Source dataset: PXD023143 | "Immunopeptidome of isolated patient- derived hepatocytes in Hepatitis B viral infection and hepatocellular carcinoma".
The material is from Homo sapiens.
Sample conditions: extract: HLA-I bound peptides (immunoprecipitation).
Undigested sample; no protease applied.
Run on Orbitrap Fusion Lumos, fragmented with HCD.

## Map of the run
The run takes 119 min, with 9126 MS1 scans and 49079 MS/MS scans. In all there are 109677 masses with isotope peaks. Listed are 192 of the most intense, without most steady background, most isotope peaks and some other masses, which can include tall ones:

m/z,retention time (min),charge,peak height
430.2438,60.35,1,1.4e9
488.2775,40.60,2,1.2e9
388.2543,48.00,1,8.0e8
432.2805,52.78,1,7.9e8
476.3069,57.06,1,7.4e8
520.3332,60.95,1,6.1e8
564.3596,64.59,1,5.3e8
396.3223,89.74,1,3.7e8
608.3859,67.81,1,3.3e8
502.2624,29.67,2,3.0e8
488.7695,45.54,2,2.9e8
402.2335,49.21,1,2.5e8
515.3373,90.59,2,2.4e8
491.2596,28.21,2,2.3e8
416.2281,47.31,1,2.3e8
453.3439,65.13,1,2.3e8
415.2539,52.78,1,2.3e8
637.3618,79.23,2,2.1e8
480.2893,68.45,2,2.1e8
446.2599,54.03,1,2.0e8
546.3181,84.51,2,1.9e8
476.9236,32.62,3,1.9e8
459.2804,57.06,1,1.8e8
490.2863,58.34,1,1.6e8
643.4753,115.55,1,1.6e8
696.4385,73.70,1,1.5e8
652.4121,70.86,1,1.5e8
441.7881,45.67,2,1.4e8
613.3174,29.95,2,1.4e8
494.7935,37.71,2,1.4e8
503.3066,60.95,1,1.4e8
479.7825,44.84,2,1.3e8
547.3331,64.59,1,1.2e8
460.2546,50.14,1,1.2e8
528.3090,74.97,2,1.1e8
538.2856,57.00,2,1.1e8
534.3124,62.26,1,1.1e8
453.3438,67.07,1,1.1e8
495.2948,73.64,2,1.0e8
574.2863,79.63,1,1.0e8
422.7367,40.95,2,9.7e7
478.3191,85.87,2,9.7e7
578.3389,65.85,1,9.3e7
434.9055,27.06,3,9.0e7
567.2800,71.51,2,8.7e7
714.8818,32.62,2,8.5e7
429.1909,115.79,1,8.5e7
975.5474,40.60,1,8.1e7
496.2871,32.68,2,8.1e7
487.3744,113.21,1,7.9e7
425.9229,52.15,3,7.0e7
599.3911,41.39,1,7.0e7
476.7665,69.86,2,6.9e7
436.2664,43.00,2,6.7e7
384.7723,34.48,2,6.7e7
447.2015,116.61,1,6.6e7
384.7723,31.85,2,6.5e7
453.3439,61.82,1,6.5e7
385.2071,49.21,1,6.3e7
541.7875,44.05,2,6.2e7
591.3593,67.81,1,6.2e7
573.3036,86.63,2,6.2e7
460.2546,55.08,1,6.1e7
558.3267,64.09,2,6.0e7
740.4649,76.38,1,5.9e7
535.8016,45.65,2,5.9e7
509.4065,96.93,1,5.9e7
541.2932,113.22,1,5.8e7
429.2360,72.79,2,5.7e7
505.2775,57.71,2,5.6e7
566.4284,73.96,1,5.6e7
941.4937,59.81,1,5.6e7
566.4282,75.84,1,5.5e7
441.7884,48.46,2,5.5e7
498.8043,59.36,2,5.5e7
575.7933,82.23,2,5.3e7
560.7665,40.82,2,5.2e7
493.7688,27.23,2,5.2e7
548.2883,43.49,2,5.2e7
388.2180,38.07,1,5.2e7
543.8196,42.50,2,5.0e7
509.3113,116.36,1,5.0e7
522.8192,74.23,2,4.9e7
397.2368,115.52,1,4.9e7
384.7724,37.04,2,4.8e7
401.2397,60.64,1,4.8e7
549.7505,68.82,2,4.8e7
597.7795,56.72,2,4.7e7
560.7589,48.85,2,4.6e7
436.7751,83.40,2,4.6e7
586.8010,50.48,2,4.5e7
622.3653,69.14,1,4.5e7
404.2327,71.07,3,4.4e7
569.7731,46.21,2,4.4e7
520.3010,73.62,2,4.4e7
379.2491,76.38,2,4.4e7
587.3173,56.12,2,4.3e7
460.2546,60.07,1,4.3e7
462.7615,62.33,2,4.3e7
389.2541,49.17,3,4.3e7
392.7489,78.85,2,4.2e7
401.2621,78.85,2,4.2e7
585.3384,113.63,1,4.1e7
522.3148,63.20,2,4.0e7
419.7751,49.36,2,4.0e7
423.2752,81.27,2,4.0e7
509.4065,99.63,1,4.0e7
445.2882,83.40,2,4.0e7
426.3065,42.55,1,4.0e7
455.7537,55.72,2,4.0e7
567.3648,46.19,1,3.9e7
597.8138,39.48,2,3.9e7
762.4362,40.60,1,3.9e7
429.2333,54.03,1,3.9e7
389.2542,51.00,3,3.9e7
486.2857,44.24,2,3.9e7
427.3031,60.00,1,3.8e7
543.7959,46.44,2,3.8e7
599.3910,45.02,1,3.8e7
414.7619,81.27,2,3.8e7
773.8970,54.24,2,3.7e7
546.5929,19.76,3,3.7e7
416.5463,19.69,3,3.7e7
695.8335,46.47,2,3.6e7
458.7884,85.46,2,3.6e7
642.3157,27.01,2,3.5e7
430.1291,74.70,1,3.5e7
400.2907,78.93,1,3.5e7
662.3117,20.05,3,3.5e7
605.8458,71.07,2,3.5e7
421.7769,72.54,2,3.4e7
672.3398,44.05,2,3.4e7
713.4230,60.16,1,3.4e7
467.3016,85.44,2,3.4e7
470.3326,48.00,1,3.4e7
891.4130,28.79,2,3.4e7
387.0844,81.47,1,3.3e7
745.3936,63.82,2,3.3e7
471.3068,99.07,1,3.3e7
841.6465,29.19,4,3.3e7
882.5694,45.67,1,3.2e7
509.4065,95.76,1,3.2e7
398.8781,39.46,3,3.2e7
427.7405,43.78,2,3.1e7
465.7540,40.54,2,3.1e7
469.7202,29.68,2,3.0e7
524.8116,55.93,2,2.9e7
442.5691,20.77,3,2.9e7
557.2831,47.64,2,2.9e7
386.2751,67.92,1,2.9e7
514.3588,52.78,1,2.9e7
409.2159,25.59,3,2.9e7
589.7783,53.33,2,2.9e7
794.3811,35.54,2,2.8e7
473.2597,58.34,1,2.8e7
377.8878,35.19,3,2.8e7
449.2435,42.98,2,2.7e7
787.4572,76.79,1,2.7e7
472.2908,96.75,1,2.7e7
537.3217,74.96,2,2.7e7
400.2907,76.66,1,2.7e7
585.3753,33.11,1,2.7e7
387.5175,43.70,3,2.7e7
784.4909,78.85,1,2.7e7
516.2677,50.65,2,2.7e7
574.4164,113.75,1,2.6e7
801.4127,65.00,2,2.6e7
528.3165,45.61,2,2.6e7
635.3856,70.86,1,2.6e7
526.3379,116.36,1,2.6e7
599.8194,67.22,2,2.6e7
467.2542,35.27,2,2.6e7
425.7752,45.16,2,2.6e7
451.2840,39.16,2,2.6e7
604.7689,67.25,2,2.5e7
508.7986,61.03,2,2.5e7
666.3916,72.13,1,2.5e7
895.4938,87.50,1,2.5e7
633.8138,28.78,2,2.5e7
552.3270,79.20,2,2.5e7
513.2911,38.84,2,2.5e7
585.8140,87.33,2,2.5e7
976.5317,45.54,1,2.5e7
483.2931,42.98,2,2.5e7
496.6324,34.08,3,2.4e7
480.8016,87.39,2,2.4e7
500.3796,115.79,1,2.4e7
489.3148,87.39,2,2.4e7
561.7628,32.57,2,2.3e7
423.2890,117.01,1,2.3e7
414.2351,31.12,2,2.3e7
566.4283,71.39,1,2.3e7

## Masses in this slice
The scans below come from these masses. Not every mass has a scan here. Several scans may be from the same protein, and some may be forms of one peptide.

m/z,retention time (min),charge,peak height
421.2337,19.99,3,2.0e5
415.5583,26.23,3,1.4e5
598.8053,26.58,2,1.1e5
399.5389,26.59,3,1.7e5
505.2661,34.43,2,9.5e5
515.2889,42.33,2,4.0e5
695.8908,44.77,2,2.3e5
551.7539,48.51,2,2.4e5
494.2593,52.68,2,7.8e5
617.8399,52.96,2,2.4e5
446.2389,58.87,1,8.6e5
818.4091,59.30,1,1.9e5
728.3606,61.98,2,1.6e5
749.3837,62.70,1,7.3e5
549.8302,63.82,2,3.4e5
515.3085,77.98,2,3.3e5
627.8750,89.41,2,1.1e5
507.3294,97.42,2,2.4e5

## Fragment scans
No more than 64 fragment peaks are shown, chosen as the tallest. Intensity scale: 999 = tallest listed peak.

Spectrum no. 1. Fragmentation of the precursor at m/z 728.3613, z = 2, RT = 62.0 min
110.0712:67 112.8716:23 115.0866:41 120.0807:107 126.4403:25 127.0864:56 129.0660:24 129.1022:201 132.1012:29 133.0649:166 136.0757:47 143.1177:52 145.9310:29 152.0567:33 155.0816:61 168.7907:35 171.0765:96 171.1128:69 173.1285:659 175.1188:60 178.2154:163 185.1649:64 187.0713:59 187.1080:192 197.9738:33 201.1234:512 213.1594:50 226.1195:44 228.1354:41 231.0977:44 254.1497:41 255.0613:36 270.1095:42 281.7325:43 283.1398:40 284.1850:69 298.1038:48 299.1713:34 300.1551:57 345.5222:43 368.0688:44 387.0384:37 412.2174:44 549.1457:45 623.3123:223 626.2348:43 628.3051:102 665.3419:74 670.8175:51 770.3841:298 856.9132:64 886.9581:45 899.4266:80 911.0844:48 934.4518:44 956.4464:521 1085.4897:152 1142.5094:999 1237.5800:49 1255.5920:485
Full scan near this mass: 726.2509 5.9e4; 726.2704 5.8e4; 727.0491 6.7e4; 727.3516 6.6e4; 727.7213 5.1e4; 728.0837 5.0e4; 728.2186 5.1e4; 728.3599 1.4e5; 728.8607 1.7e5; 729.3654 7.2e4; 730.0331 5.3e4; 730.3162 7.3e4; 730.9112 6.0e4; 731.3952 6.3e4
Matched peaks: y1 175.12, y5 623.31, y6 770.38, y7 899.43, y8 956.45, y9 1085.49, y10 1142.51, y11 1255.59, y11++ 628.31, b2 201.12, y11-H2O 1237.58, a2 173.13, internal IG-CO 143.12, internal IG 171.11, internal VI-CO 185.16, internal GE 187.07, internal VI 213.16, internal IGE 300.16, imm(F) 120.08, imm(Y) 136.08
Match: TVIGEGEFGEVYR
Reliability: confident, 99%
From: Ephrin type-A receptor 1 (EPHA1, P21709)

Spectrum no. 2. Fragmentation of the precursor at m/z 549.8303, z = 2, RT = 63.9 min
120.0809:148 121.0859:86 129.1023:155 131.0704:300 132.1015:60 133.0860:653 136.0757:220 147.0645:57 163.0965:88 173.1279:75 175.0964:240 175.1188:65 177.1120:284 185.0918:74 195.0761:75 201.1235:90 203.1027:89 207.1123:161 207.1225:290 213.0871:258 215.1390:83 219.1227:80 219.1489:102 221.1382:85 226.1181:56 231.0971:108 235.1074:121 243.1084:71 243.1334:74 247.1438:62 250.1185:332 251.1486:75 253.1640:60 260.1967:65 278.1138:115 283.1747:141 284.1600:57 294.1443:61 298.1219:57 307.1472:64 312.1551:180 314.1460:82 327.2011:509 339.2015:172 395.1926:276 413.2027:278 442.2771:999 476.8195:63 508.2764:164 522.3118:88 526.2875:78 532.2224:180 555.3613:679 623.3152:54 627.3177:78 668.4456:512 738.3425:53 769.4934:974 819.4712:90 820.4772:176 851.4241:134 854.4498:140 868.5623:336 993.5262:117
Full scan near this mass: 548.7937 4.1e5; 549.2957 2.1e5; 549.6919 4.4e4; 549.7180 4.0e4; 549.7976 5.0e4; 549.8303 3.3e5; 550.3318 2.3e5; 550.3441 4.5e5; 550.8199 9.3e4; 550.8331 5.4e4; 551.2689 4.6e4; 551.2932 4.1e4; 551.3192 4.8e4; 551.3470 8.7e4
Matched peaks: y1 175.12, y4 442.28, y5 555.36, y6 668.45, y7 769.49, y8 868.56, b2 231.10, b2-H2O 213.09, b3-H2O 312.16, b4-H2O 413.20, b5-H2O 526.29, a2 203.10
Match: ETVTLLPVAR
Reliability: confident, 99%
From: Sialoadhesin (SIGLEC1, Q9BZZ2)

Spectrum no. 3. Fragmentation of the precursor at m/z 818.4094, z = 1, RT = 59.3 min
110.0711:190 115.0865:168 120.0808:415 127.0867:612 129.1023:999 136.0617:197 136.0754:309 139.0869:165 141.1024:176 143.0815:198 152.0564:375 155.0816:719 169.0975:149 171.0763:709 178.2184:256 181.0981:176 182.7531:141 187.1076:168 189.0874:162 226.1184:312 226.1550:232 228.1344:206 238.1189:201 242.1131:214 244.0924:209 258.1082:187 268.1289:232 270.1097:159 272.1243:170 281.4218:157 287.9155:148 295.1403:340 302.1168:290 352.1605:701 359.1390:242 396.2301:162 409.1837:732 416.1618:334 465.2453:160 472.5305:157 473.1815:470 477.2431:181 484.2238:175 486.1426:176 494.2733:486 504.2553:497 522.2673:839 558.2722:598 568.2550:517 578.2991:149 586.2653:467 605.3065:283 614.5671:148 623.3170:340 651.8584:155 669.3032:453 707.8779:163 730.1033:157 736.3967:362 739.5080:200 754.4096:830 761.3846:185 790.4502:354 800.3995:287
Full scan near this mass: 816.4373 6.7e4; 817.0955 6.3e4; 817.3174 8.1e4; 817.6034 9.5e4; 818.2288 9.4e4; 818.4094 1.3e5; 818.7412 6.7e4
Matched peaks: y8 761.38, b2 155.08, b3 302.12, b4 359.14, b5 416.16, b6 473.18, b7 586.27, b3-CH4SO 238.12, b4-CH4SO 295.14, b5-CH4SO 352.16, b6-CH4SO 409.18, b7-CH4SO 522.27, b7-H2O 568.26, b8-CH4SO 623.32, b8-H2O 669.30, a2 127.09, a7 558.27, precursor-CH4SO 754.41, precursor-H2O 800.40, internal GGL 228.13
Match: GPM[Oxidation]GGGLTL
Reliability: confident, 99%
From: Histone-lysine N-methyltransferase 2A (KMT2A, Q03164)

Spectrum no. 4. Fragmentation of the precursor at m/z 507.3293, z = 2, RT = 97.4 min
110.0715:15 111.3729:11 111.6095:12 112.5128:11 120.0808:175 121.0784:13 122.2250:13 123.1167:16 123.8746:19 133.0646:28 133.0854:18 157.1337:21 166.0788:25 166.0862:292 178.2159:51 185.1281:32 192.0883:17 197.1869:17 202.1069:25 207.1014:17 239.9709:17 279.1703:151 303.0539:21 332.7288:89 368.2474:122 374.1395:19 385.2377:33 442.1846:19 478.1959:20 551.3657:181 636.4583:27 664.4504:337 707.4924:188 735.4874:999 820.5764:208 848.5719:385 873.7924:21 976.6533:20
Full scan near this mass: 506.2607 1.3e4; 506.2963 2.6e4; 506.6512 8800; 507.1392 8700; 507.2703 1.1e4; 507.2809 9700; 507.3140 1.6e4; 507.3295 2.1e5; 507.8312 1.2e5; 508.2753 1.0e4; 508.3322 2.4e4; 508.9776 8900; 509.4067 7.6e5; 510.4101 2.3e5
Matched peaks: y1 166.09, y2 279.17, b5 551.37, b6 664.45, b6++ 332.73, b7 735.49, b7++ 368.25, b8 848.57, a6 636.46, a7 707.49, a8 820.58, internal LA-CO 157.13, internal LA 185.13, imm(F) 120.08
Match: RPLALLALF
Reliability: confident, 98%
From: Sialoadhesin (SIGLEC1, Q9BZZ2)

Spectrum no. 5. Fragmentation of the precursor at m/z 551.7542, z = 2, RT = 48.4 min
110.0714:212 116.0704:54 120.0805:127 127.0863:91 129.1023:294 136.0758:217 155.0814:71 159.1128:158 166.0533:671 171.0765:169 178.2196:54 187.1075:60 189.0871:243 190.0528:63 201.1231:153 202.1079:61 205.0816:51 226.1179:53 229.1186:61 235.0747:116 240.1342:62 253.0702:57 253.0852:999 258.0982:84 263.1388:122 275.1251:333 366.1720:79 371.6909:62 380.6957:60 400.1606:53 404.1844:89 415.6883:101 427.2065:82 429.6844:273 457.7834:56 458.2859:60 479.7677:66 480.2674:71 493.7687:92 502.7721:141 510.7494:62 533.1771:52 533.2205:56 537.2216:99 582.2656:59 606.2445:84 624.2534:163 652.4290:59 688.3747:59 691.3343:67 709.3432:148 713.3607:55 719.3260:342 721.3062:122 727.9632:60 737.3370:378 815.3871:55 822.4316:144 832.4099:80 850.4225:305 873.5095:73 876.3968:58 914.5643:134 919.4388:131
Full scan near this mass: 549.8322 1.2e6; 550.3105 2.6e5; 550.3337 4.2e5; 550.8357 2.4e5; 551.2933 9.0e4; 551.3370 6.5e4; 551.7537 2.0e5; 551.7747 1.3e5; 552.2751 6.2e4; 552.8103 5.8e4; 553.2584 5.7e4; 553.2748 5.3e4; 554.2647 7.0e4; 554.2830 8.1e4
Matched peaks: y1 166.05, y2 253.09, y3 366.17, b2 275.13, b4 537.22, b5 624.25, b6 737.34, b7 850.42, y2-CH4SO 189.09, y2-H2O 235.07, b3-H2O 404.18, b5-H2O 606.24, b6-H2O 719.33, b7-H2O 832.41, b8-H2O 919.44, a6 709.34, a7 822.43, internal SI 201.12, internal HFD 400.16, imm(H) 110.07, imm(F) 120.08
Match: HHFDSILSM[Oxidation]
Reliability: confident, 99%
From: MOB kinase activator 3C (MOB3C, Q70IA8)

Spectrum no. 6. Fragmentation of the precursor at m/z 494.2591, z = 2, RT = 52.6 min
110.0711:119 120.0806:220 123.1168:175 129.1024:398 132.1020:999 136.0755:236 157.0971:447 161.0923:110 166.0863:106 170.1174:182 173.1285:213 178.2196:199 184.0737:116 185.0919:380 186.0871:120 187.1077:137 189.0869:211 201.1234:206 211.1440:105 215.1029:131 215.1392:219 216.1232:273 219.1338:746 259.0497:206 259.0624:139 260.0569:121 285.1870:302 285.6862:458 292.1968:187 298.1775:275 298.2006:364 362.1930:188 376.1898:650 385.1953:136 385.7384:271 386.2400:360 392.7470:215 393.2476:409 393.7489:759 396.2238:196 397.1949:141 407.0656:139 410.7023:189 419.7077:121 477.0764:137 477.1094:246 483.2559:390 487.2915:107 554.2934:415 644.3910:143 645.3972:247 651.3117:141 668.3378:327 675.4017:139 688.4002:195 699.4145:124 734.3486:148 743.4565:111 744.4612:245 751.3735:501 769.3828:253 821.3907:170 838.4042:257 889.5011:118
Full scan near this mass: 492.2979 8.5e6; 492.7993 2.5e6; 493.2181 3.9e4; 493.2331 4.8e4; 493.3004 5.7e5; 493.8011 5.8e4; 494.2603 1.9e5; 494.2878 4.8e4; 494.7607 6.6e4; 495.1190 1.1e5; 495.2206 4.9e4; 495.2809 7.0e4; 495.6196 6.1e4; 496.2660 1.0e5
Matched peaks: y1 132.10, y2 219.13, b2 185.09, b3 298.18, b5 483.26, b6 554.29, b7 668.34, b8 769.38, y2-H2O 201.12, b7-NH3 651.31, b8-H2O 751.37, b9-H2O 838.40, a2 157.10, internal PLGQ 396.22
Match: SPLGQANTSL
Reliability: confident, 99%
From: Sialoadhesin (SIGLEC1, Q9BZZ2)

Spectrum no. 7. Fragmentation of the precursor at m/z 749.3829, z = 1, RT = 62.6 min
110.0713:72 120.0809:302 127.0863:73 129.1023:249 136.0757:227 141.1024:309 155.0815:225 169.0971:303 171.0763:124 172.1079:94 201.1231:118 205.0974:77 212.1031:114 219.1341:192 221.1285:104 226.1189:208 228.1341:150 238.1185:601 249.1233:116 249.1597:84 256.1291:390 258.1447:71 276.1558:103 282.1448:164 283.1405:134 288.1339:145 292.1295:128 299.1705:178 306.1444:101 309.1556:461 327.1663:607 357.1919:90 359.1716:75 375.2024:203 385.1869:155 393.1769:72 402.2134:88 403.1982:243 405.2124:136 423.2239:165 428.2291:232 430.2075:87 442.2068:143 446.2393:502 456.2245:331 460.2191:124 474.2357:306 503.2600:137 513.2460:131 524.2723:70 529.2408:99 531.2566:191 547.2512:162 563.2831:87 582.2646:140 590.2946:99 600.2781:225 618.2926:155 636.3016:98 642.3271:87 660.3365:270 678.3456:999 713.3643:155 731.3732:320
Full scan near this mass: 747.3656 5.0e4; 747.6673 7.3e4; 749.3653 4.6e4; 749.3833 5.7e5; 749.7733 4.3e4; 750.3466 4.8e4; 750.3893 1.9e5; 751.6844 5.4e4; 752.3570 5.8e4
Matched peaks: y2 219.13, y3 276.16, y4 423.22, y5 524.27, y7 678.35, b2 169.10, b3 226.12, b4 327.17, b5 474.24, b6 531.26, b7 618.29, y2-H2O 201.12, y3-H2O 258.14, y4-H2O 405.21, y6-H2O 563.28, y7-H2O 660.34, b4-H2O 309.16, b5-H2O 456.22, b6-H2O 513.25, b7-H2O 600.28, a2 141.10, a4 299.17, a5 446.24, a6 503.26, a7 590.29, precursor-H2O 731.37, internal PG-CO 127.09, internal PG 155.08, internal FG 205.10, internal TF-CO 221.13, internal PGT-H2O 238.12, internal TF 249.12, internal PGT 256.13, internal GTF-H2O 288.13, internal FGS 292.13, internal GTF 306.14, internal TFGS 393.18, internal PGTF 403.20, internal PGTFG 460.22, internal PGTFGS 547.25, imm(F) 120.08
Match: APGTFGSL
Reliability: confident, 99%
From: Ankyrin repeat and SAM domain-containing protein 4B (ANKS4B, Q8N8V4)

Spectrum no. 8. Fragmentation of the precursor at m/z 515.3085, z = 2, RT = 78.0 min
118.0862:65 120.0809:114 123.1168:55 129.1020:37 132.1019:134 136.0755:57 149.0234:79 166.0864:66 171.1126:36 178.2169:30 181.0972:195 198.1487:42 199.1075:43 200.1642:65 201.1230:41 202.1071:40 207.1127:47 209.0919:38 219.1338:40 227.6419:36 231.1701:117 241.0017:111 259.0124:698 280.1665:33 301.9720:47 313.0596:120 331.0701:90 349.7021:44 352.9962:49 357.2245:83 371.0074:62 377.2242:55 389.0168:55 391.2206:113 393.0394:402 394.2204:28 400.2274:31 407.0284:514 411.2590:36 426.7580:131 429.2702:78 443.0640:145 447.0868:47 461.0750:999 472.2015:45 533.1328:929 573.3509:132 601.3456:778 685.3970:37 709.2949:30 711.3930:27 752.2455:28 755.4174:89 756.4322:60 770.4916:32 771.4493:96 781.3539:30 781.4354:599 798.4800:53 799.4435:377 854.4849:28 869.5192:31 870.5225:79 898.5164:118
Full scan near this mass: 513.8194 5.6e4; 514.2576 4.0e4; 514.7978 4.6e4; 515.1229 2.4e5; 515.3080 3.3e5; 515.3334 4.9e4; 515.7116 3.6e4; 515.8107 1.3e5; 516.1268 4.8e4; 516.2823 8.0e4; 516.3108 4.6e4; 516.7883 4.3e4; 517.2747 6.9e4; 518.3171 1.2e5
Matched peaks: y1 132.10, y2 231.17, y4 429.27, b3 357.22, b4++ 227.64, b5 601.35, b6++ 349.70, b7 799.44, b7++ 400.23, b8 898.52, y4-H2O 411.26, b7-H2O 781.44, b7-H2O++ 391.22, a5 573.35, a7 771.45, a8 870.52, imm(F) 120.08
Match: RSLPFPTVL
Reliability: confident, 99%
From: Carabin (TBC1D10C, Q8IV04)

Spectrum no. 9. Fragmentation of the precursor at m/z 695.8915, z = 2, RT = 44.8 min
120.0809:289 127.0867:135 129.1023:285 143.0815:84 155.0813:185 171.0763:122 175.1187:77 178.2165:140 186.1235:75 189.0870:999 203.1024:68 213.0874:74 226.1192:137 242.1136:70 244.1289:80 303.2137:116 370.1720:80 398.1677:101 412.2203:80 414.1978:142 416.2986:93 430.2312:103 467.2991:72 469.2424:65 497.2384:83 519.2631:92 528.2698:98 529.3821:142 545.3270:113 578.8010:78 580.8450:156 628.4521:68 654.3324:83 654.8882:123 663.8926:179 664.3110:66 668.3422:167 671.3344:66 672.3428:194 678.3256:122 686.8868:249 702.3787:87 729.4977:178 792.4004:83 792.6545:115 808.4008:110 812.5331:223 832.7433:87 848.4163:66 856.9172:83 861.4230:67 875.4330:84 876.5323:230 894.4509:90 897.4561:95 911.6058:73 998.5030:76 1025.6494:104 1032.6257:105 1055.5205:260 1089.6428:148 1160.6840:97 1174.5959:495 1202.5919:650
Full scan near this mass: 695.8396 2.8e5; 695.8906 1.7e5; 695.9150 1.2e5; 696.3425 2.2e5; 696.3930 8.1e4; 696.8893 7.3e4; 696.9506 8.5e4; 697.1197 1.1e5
Matched peaks: y1 175.12, y2 303.21, y3 416.30, y4 529.38, y5 628.45, y6 729.50, y7 876.53, y9 1032.63, y10 1089.64, y10++ 545.33, y11 1160.68, y11++ 580.85, y7-CH4SO 812.53, y8-CH4SO 911.61, y10-CH4SO 1025.65, b2-H2O 213.09, b5-H2O 398.17, b6-H2O 497.24, a2 203.10, precursor-CH4SO++ 663.89, precursor-H2O++ 686.89
Match: ETAGGVM[Oxidation]TVLIKR
Reliability: confident, 99%
From: Heat shock cognate 71 kDa protein (HSPA8, P11142)

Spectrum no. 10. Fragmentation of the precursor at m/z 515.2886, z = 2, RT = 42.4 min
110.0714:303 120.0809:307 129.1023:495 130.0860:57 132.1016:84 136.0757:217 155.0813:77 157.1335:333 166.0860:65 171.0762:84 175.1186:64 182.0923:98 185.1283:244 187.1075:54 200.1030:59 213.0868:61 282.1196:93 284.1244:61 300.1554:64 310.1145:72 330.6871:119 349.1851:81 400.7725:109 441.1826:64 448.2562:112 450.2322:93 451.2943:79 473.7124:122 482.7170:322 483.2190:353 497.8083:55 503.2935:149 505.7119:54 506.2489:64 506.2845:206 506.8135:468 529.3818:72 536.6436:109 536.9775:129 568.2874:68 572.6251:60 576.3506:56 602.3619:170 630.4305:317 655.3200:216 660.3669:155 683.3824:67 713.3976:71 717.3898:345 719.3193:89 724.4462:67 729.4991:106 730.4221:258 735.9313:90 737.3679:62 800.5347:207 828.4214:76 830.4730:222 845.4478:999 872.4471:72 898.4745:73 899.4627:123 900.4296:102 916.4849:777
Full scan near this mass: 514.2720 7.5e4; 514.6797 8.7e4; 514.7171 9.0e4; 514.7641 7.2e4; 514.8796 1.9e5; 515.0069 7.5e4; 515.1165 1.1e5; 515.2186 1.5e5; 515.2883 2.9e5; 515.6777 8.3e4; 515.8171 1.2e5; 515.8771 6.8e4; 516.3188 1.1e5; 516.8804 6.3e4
Matched peaks: y1 132.10, y4 503.29, y5 602.36, y6 730.42, y7 845.45, y8 916.48, b2 185.13, b3 300.16, b6 683.38, b8 898.47, y6-NH3 713.40, y7-NH3 828.42, y8-NH3 899.46, y8-NH3++ 450.23, a2 157.13, precursor-H2O++ 506.28
Match: IADQVRSQL
Reliability: confident, 99%
From: Cystatin-B (CSTB, P04080)

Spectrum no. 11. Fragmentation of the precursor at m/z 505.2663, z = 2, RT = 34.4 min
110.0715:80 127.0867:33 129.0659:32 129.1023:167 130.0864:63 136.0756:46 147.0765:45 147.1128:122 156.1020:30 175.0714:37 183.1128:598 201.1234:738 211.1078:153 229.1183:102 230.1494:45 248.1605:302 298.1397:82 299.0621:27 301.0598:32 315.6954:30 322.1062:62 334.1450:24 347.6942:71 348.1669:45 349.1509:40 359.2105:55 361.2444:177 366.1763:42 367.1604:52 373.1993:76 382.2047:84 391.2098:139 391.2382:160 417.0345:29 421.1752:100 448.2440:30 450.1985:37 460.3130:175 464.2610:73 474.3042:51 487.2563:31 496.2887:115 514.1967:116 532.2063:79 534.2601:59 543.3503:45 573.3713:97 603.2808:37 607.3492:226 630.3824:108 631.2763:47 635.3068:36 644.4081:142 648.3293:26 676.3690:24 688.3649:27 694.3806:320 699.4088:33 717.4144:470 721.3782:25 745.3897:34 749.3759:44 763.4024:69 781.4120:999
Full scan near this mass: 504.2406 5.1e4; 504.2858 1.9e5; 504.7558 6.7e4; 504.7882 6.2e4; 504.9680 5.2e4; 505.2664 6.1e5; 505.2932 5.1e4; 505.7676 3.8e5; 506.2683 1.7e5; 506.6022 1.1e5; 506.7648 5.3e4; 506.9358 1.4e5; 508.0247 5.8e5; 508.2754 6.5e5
Matched peaks: y1 147.11, y2 248.16, y3 361.24, y4 460.31, y5 607.35, y6 694.38, y6++ 347.69, y7 781.41, y7++ 391.21, b2 229.12, y1-H2O 129.10, y1-NH3 130.09, y2-H2O 230.15, y5-CH4SO 543.35, y6-CH4SO 630.38, y6-H2O 676.37, y6-CH4SO++ 315.70, y7-CH4SO 717.41, y7-H2O 763.40, y7-CH4SO++ 359.21, y7-H2O++ 382.20, b2-H2O 211.11, b3-H2O 298.14, b5-H2O 532.21, b6-H2O 631.28, a2 201.12, internal SS-CO 147.08, internal SS 175.07, internal SSM[Oxidation] 322.11, internal SM[Oxidation]V 334.15, internal VSSM[Oxidation] 421.18
Match: EVSSM[Oxidation]VLTK
Reliability: confident, 99%
From: Heat shock cognate 71 kDa protein (HSPA8, P11142)
Likely co-fragmented peptide: EVHAVVTVR, 2+, precursor 505.29. Ions: b3 366.18, y4 474.30, y5 573.37, y6 644.41

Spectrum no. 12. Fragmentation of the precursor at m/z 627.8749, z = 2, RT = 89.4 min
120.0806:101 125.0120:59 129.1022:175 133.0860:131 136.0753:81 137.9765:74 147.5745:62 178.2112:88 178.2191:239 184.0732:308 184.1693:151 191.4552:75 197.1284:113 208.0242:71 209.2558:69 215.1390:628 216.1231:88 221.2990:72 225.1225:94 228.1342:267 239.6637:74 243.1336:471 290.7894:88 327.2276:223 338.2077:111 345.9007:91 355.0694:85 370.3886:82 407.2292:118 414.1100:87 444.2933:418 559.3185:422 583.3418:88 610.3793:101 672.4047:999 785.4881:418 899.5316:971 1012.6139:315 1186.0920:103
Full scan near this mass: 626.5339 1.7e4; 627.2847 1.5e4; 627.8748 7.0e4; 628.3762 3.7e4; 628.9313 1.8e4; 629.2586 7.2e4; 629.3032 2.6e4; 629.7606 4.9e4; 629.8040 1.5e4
Matched peaks: y4 444.29, y5 559.32, y6 672.40, y7 785.49, y8 899.53, y9 1012.61, b2 243.13, b5 583.34, b2-H2O 225.12, b3-H2O 338.21, a2 215.14, internal IN 228.13
Match: ELINIIDGVLR
Reliability: confident, 99%
From: Multiple coagulation factor deficiency protein 2 (MCFD2, Q8NI22)

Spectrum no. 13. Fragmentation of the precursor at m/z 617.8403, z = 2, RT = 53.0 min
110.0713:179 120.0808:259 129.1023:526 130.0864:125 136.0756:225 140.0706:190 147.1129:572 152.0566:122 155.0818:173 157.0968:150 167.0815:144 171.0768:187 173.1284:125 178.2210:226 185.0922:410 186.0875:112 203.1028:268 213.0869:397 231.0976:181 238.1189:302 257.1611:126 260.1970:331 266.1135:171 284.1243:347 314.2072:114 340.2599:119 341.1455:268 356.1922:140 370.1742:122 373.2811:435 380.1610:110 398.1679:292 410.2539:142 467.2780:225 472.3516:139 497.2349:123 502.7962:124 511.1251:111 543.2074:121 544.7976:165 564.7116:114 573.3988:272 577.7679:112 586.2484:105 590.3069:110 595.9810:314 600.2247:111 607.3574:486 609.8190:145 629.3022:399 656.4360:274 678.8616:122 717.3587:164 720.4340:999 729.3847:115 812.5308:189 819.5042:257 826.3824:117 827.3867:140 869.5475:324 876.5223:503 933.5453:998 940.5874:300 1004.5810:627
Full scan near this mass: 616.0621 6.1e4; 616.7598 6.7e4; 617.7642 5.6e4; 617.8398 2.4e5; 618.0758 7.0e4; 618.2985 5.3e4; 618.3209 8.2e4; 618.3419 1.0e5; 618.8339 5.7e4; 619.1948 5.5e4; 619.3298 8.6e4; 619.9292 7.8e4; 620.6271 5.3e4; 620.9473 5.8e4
Relative to scan 9, the neutral mass is about 156.10 Da lighter. Shifted by that mass: that scan's y2 to 147.11 (y1 here), y3 to 260.20 (y2 here), y4 to 373.28 (y3 here), y5 to 472.35 (y4 here), y6 to 573.40 (y5 here).
Matched peaks: y1 147.11, y2 260.20, y3 373.28, y4 472.35, y5 573.40, y6 720.43, y7 819.50, y7++ 410.25, y8 876.52, y9 933.55, y9++ 467.28, y10 1004.58, y10++ 502.80, b2 231.10, y1-H2O 129.10, y1-NH3 130.09, y6-CH4SO 656.44, y9-CH4SO 869.55, y10-CH4SO 940.59, b2-H2O 213.09, b3-H2O 284.12, b4-H2O 341.15, b5-H2O 398.17, b6-H2O 497.23, a2 203.10, internal GV 157.10, internal AGG 186.09, internal TVL 314.21
Match: ETAGGVM[Oxidation]TVLIK
Reliability: confident, 99%
From: Heat shock cognate 71 kDa protein (HSPA8, P11142)

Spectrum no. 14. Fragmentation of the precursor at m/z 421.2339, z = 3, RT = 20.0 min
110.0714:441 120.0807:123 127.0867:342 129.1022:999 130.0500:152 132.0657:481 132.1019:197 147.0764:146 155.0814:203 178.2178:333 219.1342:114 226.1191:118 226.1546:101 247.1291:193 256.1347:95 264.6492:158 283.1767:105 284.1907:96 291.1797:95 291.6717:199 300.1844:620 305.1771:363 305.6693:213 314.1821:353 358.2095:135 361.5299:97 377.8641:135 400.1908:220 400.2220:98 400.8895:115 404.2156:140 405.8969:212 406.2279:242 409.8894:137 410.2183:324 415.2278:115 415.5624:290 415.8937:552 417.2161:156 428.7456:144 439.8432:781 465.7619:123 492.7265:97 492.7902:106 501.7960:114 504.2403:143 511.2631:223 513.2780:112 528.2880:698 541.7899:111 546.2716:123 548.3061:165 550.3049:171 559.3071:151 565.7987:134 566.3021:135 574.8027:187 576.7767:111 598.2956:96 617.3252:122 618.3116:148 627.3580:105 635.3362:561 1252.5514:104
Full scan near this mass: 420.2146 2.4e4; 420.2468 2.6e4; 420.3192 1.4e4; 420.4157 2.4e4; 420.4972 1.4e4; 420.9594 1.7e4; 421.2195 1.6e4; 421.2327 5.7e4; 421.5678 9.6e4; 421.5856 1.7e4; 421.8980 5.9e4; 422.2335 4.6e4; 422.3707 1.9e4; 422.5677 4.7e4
Matched peaks: y1 132.10, y2 219.13, y5 548.31, y6 635.34, b3 400.19, b4 528.29, b4++ 264.65, b5 627.36, b5++ 314.18, b10++ 565.80, y6-H2O 617.33, y6-NH3 618.31, b4-NH3 511.26, b4-NH3++ 256.13, b5-H2O++ 305.18, b5-NH3++ 305.67, b9-H2O++ 513.28, precursor-H2O+++ 415.23, precursor-NH3+++ 415.56, b10++ isotope 566.30
Match: QRDKVSSKNSL
Reliability: confident, 99%
From: Heat shock cognate 71 kDa protein (HSPA8, P11142)

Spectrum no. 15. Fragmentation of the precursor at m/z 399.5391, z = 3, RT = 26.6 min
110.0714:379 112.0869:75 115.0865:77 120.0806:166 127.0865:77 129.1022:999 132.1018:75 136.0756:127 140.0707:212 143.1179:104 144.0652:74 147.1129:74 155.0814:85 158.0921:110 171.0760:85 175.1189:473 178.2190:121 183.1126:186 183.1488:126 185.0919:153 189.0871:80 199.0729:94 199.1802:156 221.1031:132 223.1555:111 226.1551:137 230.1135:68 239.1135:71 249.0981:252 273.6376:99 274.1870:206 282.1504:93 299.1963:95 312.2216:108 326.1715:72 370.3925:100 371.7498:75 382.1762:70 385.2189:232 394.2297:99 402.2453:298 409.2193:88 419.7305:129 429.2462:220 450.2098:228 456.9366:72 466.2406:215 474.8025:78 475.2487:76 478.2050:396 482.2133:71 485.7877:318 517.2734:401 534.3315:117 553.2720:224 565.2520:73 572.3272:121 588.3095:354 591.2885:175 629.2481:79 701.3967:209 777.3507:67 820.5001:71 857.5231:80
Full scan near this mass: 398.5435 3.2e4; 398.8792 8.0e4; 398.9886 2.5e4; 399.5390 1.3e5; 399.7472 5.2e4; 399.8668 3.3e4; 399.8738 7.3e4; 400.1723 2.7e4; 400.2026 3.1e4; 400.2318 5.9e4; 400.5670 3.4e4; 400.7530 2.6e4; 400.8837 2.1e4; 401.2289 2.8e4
Matched peaks: y1 175.12, y2 274.19, y3 402.25, y4 517.27, y5 588.31, y6 701.40, y7++ 419.73, y1-NH3 158.09, y3-NH3 385.22, y8-NH3++ 475.25, b4-H2O 478.21, b5-H2O 591.29, b7-H2O 777.35, imm(H) 110.07, imm(R-NH3) 112.09
Match: ETQHIADQVR
Reliability: confident, 99%
From: Cystatin-B (CSTB, P04080)

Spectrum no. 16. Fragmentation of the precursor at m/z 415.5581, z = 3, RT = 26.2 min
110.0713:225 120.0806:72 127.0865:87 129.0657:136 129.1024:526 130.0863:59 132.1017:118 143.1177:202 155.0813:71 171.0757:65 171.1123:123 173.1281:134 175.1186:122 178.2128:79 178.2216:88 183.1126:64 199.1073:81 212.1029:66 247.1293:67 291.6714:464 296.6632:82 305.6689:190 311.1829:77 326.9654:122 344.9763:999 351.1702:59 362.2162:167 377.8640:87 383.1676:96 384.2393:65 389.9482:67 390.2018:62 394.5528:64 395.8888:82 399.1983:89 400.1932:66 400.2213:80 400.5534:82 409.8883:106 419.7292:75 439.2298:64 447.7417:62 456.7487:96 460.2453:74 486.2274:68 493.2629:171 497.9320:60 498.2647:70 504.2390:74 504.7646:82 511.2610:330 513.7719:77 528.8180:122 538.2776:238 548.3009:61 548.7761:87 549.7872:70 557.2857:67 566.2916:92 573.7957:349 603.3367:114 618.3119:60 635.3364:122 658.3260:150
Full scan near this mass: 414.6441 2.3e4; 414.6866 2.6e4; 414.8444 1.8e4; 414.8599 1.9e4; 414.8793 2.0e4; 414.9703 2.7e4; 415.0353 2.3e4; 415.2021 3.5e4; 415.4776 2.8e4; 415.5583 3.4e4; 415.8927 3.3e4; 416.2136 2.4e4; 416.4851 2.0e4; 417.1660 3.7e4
Against scan 14, this peptide measures about 17.03 Da lighter. Recurring here: scan 14's y1, y5 and y6. Moved by the same mass, divided by the ion's charge: scan 14's b3 to 383.17, b4 to 511.26, b5++ to 305.67, b10++ to 557.29.
Matched peaks: y1 132.10, y5 548.30, y6 635.34, b3 383.17, b4 511.26, b5++ 305.67, b8++ 456.75, b9++ 513.77, b10++ 557.29, y6-NH3 618.31, b4-H2O++ 247.13, b5-H2O++ 296.66, b8-H2O++ 447.74, b9-H2O++ 504.76, b10-NH3++ 548.78
Match: [Gln->pyro-Glu]-QRDKVSSKNSL
Reliability: confident, 99%
From: Heat shock cognate 71 kDa protein (HSPA8, P11142)

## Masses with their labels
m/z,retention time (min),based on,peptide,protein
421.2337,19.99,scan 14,QRDKVSSKNSL,HSPA8
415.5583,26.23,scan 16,[Gln->pyro-Glu]-QRDKVSSKNSL,HSPA8
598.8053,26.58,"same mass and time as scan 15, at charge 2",ETQHIADQVR,CSTB
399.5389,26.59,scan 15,ETQHIADQVR,CSTB
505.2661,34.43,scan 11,EVSSM[Oxidation]VLTK,HSPA8
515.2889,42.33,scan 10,IADQVRSQL,CSTB
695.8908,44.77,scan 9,ETAGGVM[Oxidation]TVLIKR,HSPA8
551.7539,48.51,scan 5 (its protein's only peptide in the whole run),HHFDSILSM[Oxidation],MOB3C (rests on one peptide)
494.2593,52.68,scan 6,SPLGQANTSL,SIGLEC1
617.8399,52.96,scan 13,ETAGGVM[Oxidation]TVLIK,HSPA8
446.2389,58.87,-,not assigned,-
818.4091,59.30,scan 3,GPM[Oxidation]GGGLTL,KMT2A
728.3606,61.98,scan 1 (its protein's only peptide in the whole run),TVIGEGEFGEVYR,EPHA1 (rests on one peptide)
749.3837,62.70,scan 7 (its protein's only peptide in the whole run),APGTFGSL,ANKS4B (rests on one peptide)
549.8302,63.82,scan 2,ETVTLLPVAR,SIGLEC1
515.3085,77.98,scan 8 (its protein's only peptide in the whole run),RSLPFPTVL,TBC1D10C (rests on one peptide)
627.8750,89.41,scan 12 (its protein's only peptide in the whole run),ELINIIDGVLR,MCFD2 (rests on one peptide)
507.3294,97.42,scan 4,RPLALLALF,SIGLEC1

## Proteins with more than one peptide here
- Scans 2, 4 and 6: 3 peptides of Sialoadhesin (SIGLEC1, Q9BZZ2). These scans cover residues 757-766, 822-830 and 1245-1254 of its 1709 residues.
- Scans 9, 11, 13, 14 and 16: 4 peptides of Heat shock cognate 71 kDa protein (HSPA8, P11142). These scans cover residues 118-126, 404-416 and 532-542 of its 646 residues.
- Scans 10 and 15: 2 peptides of Cystatin-B (CSTB, P04080). These scans cover residues 15-27 of its 98 residues.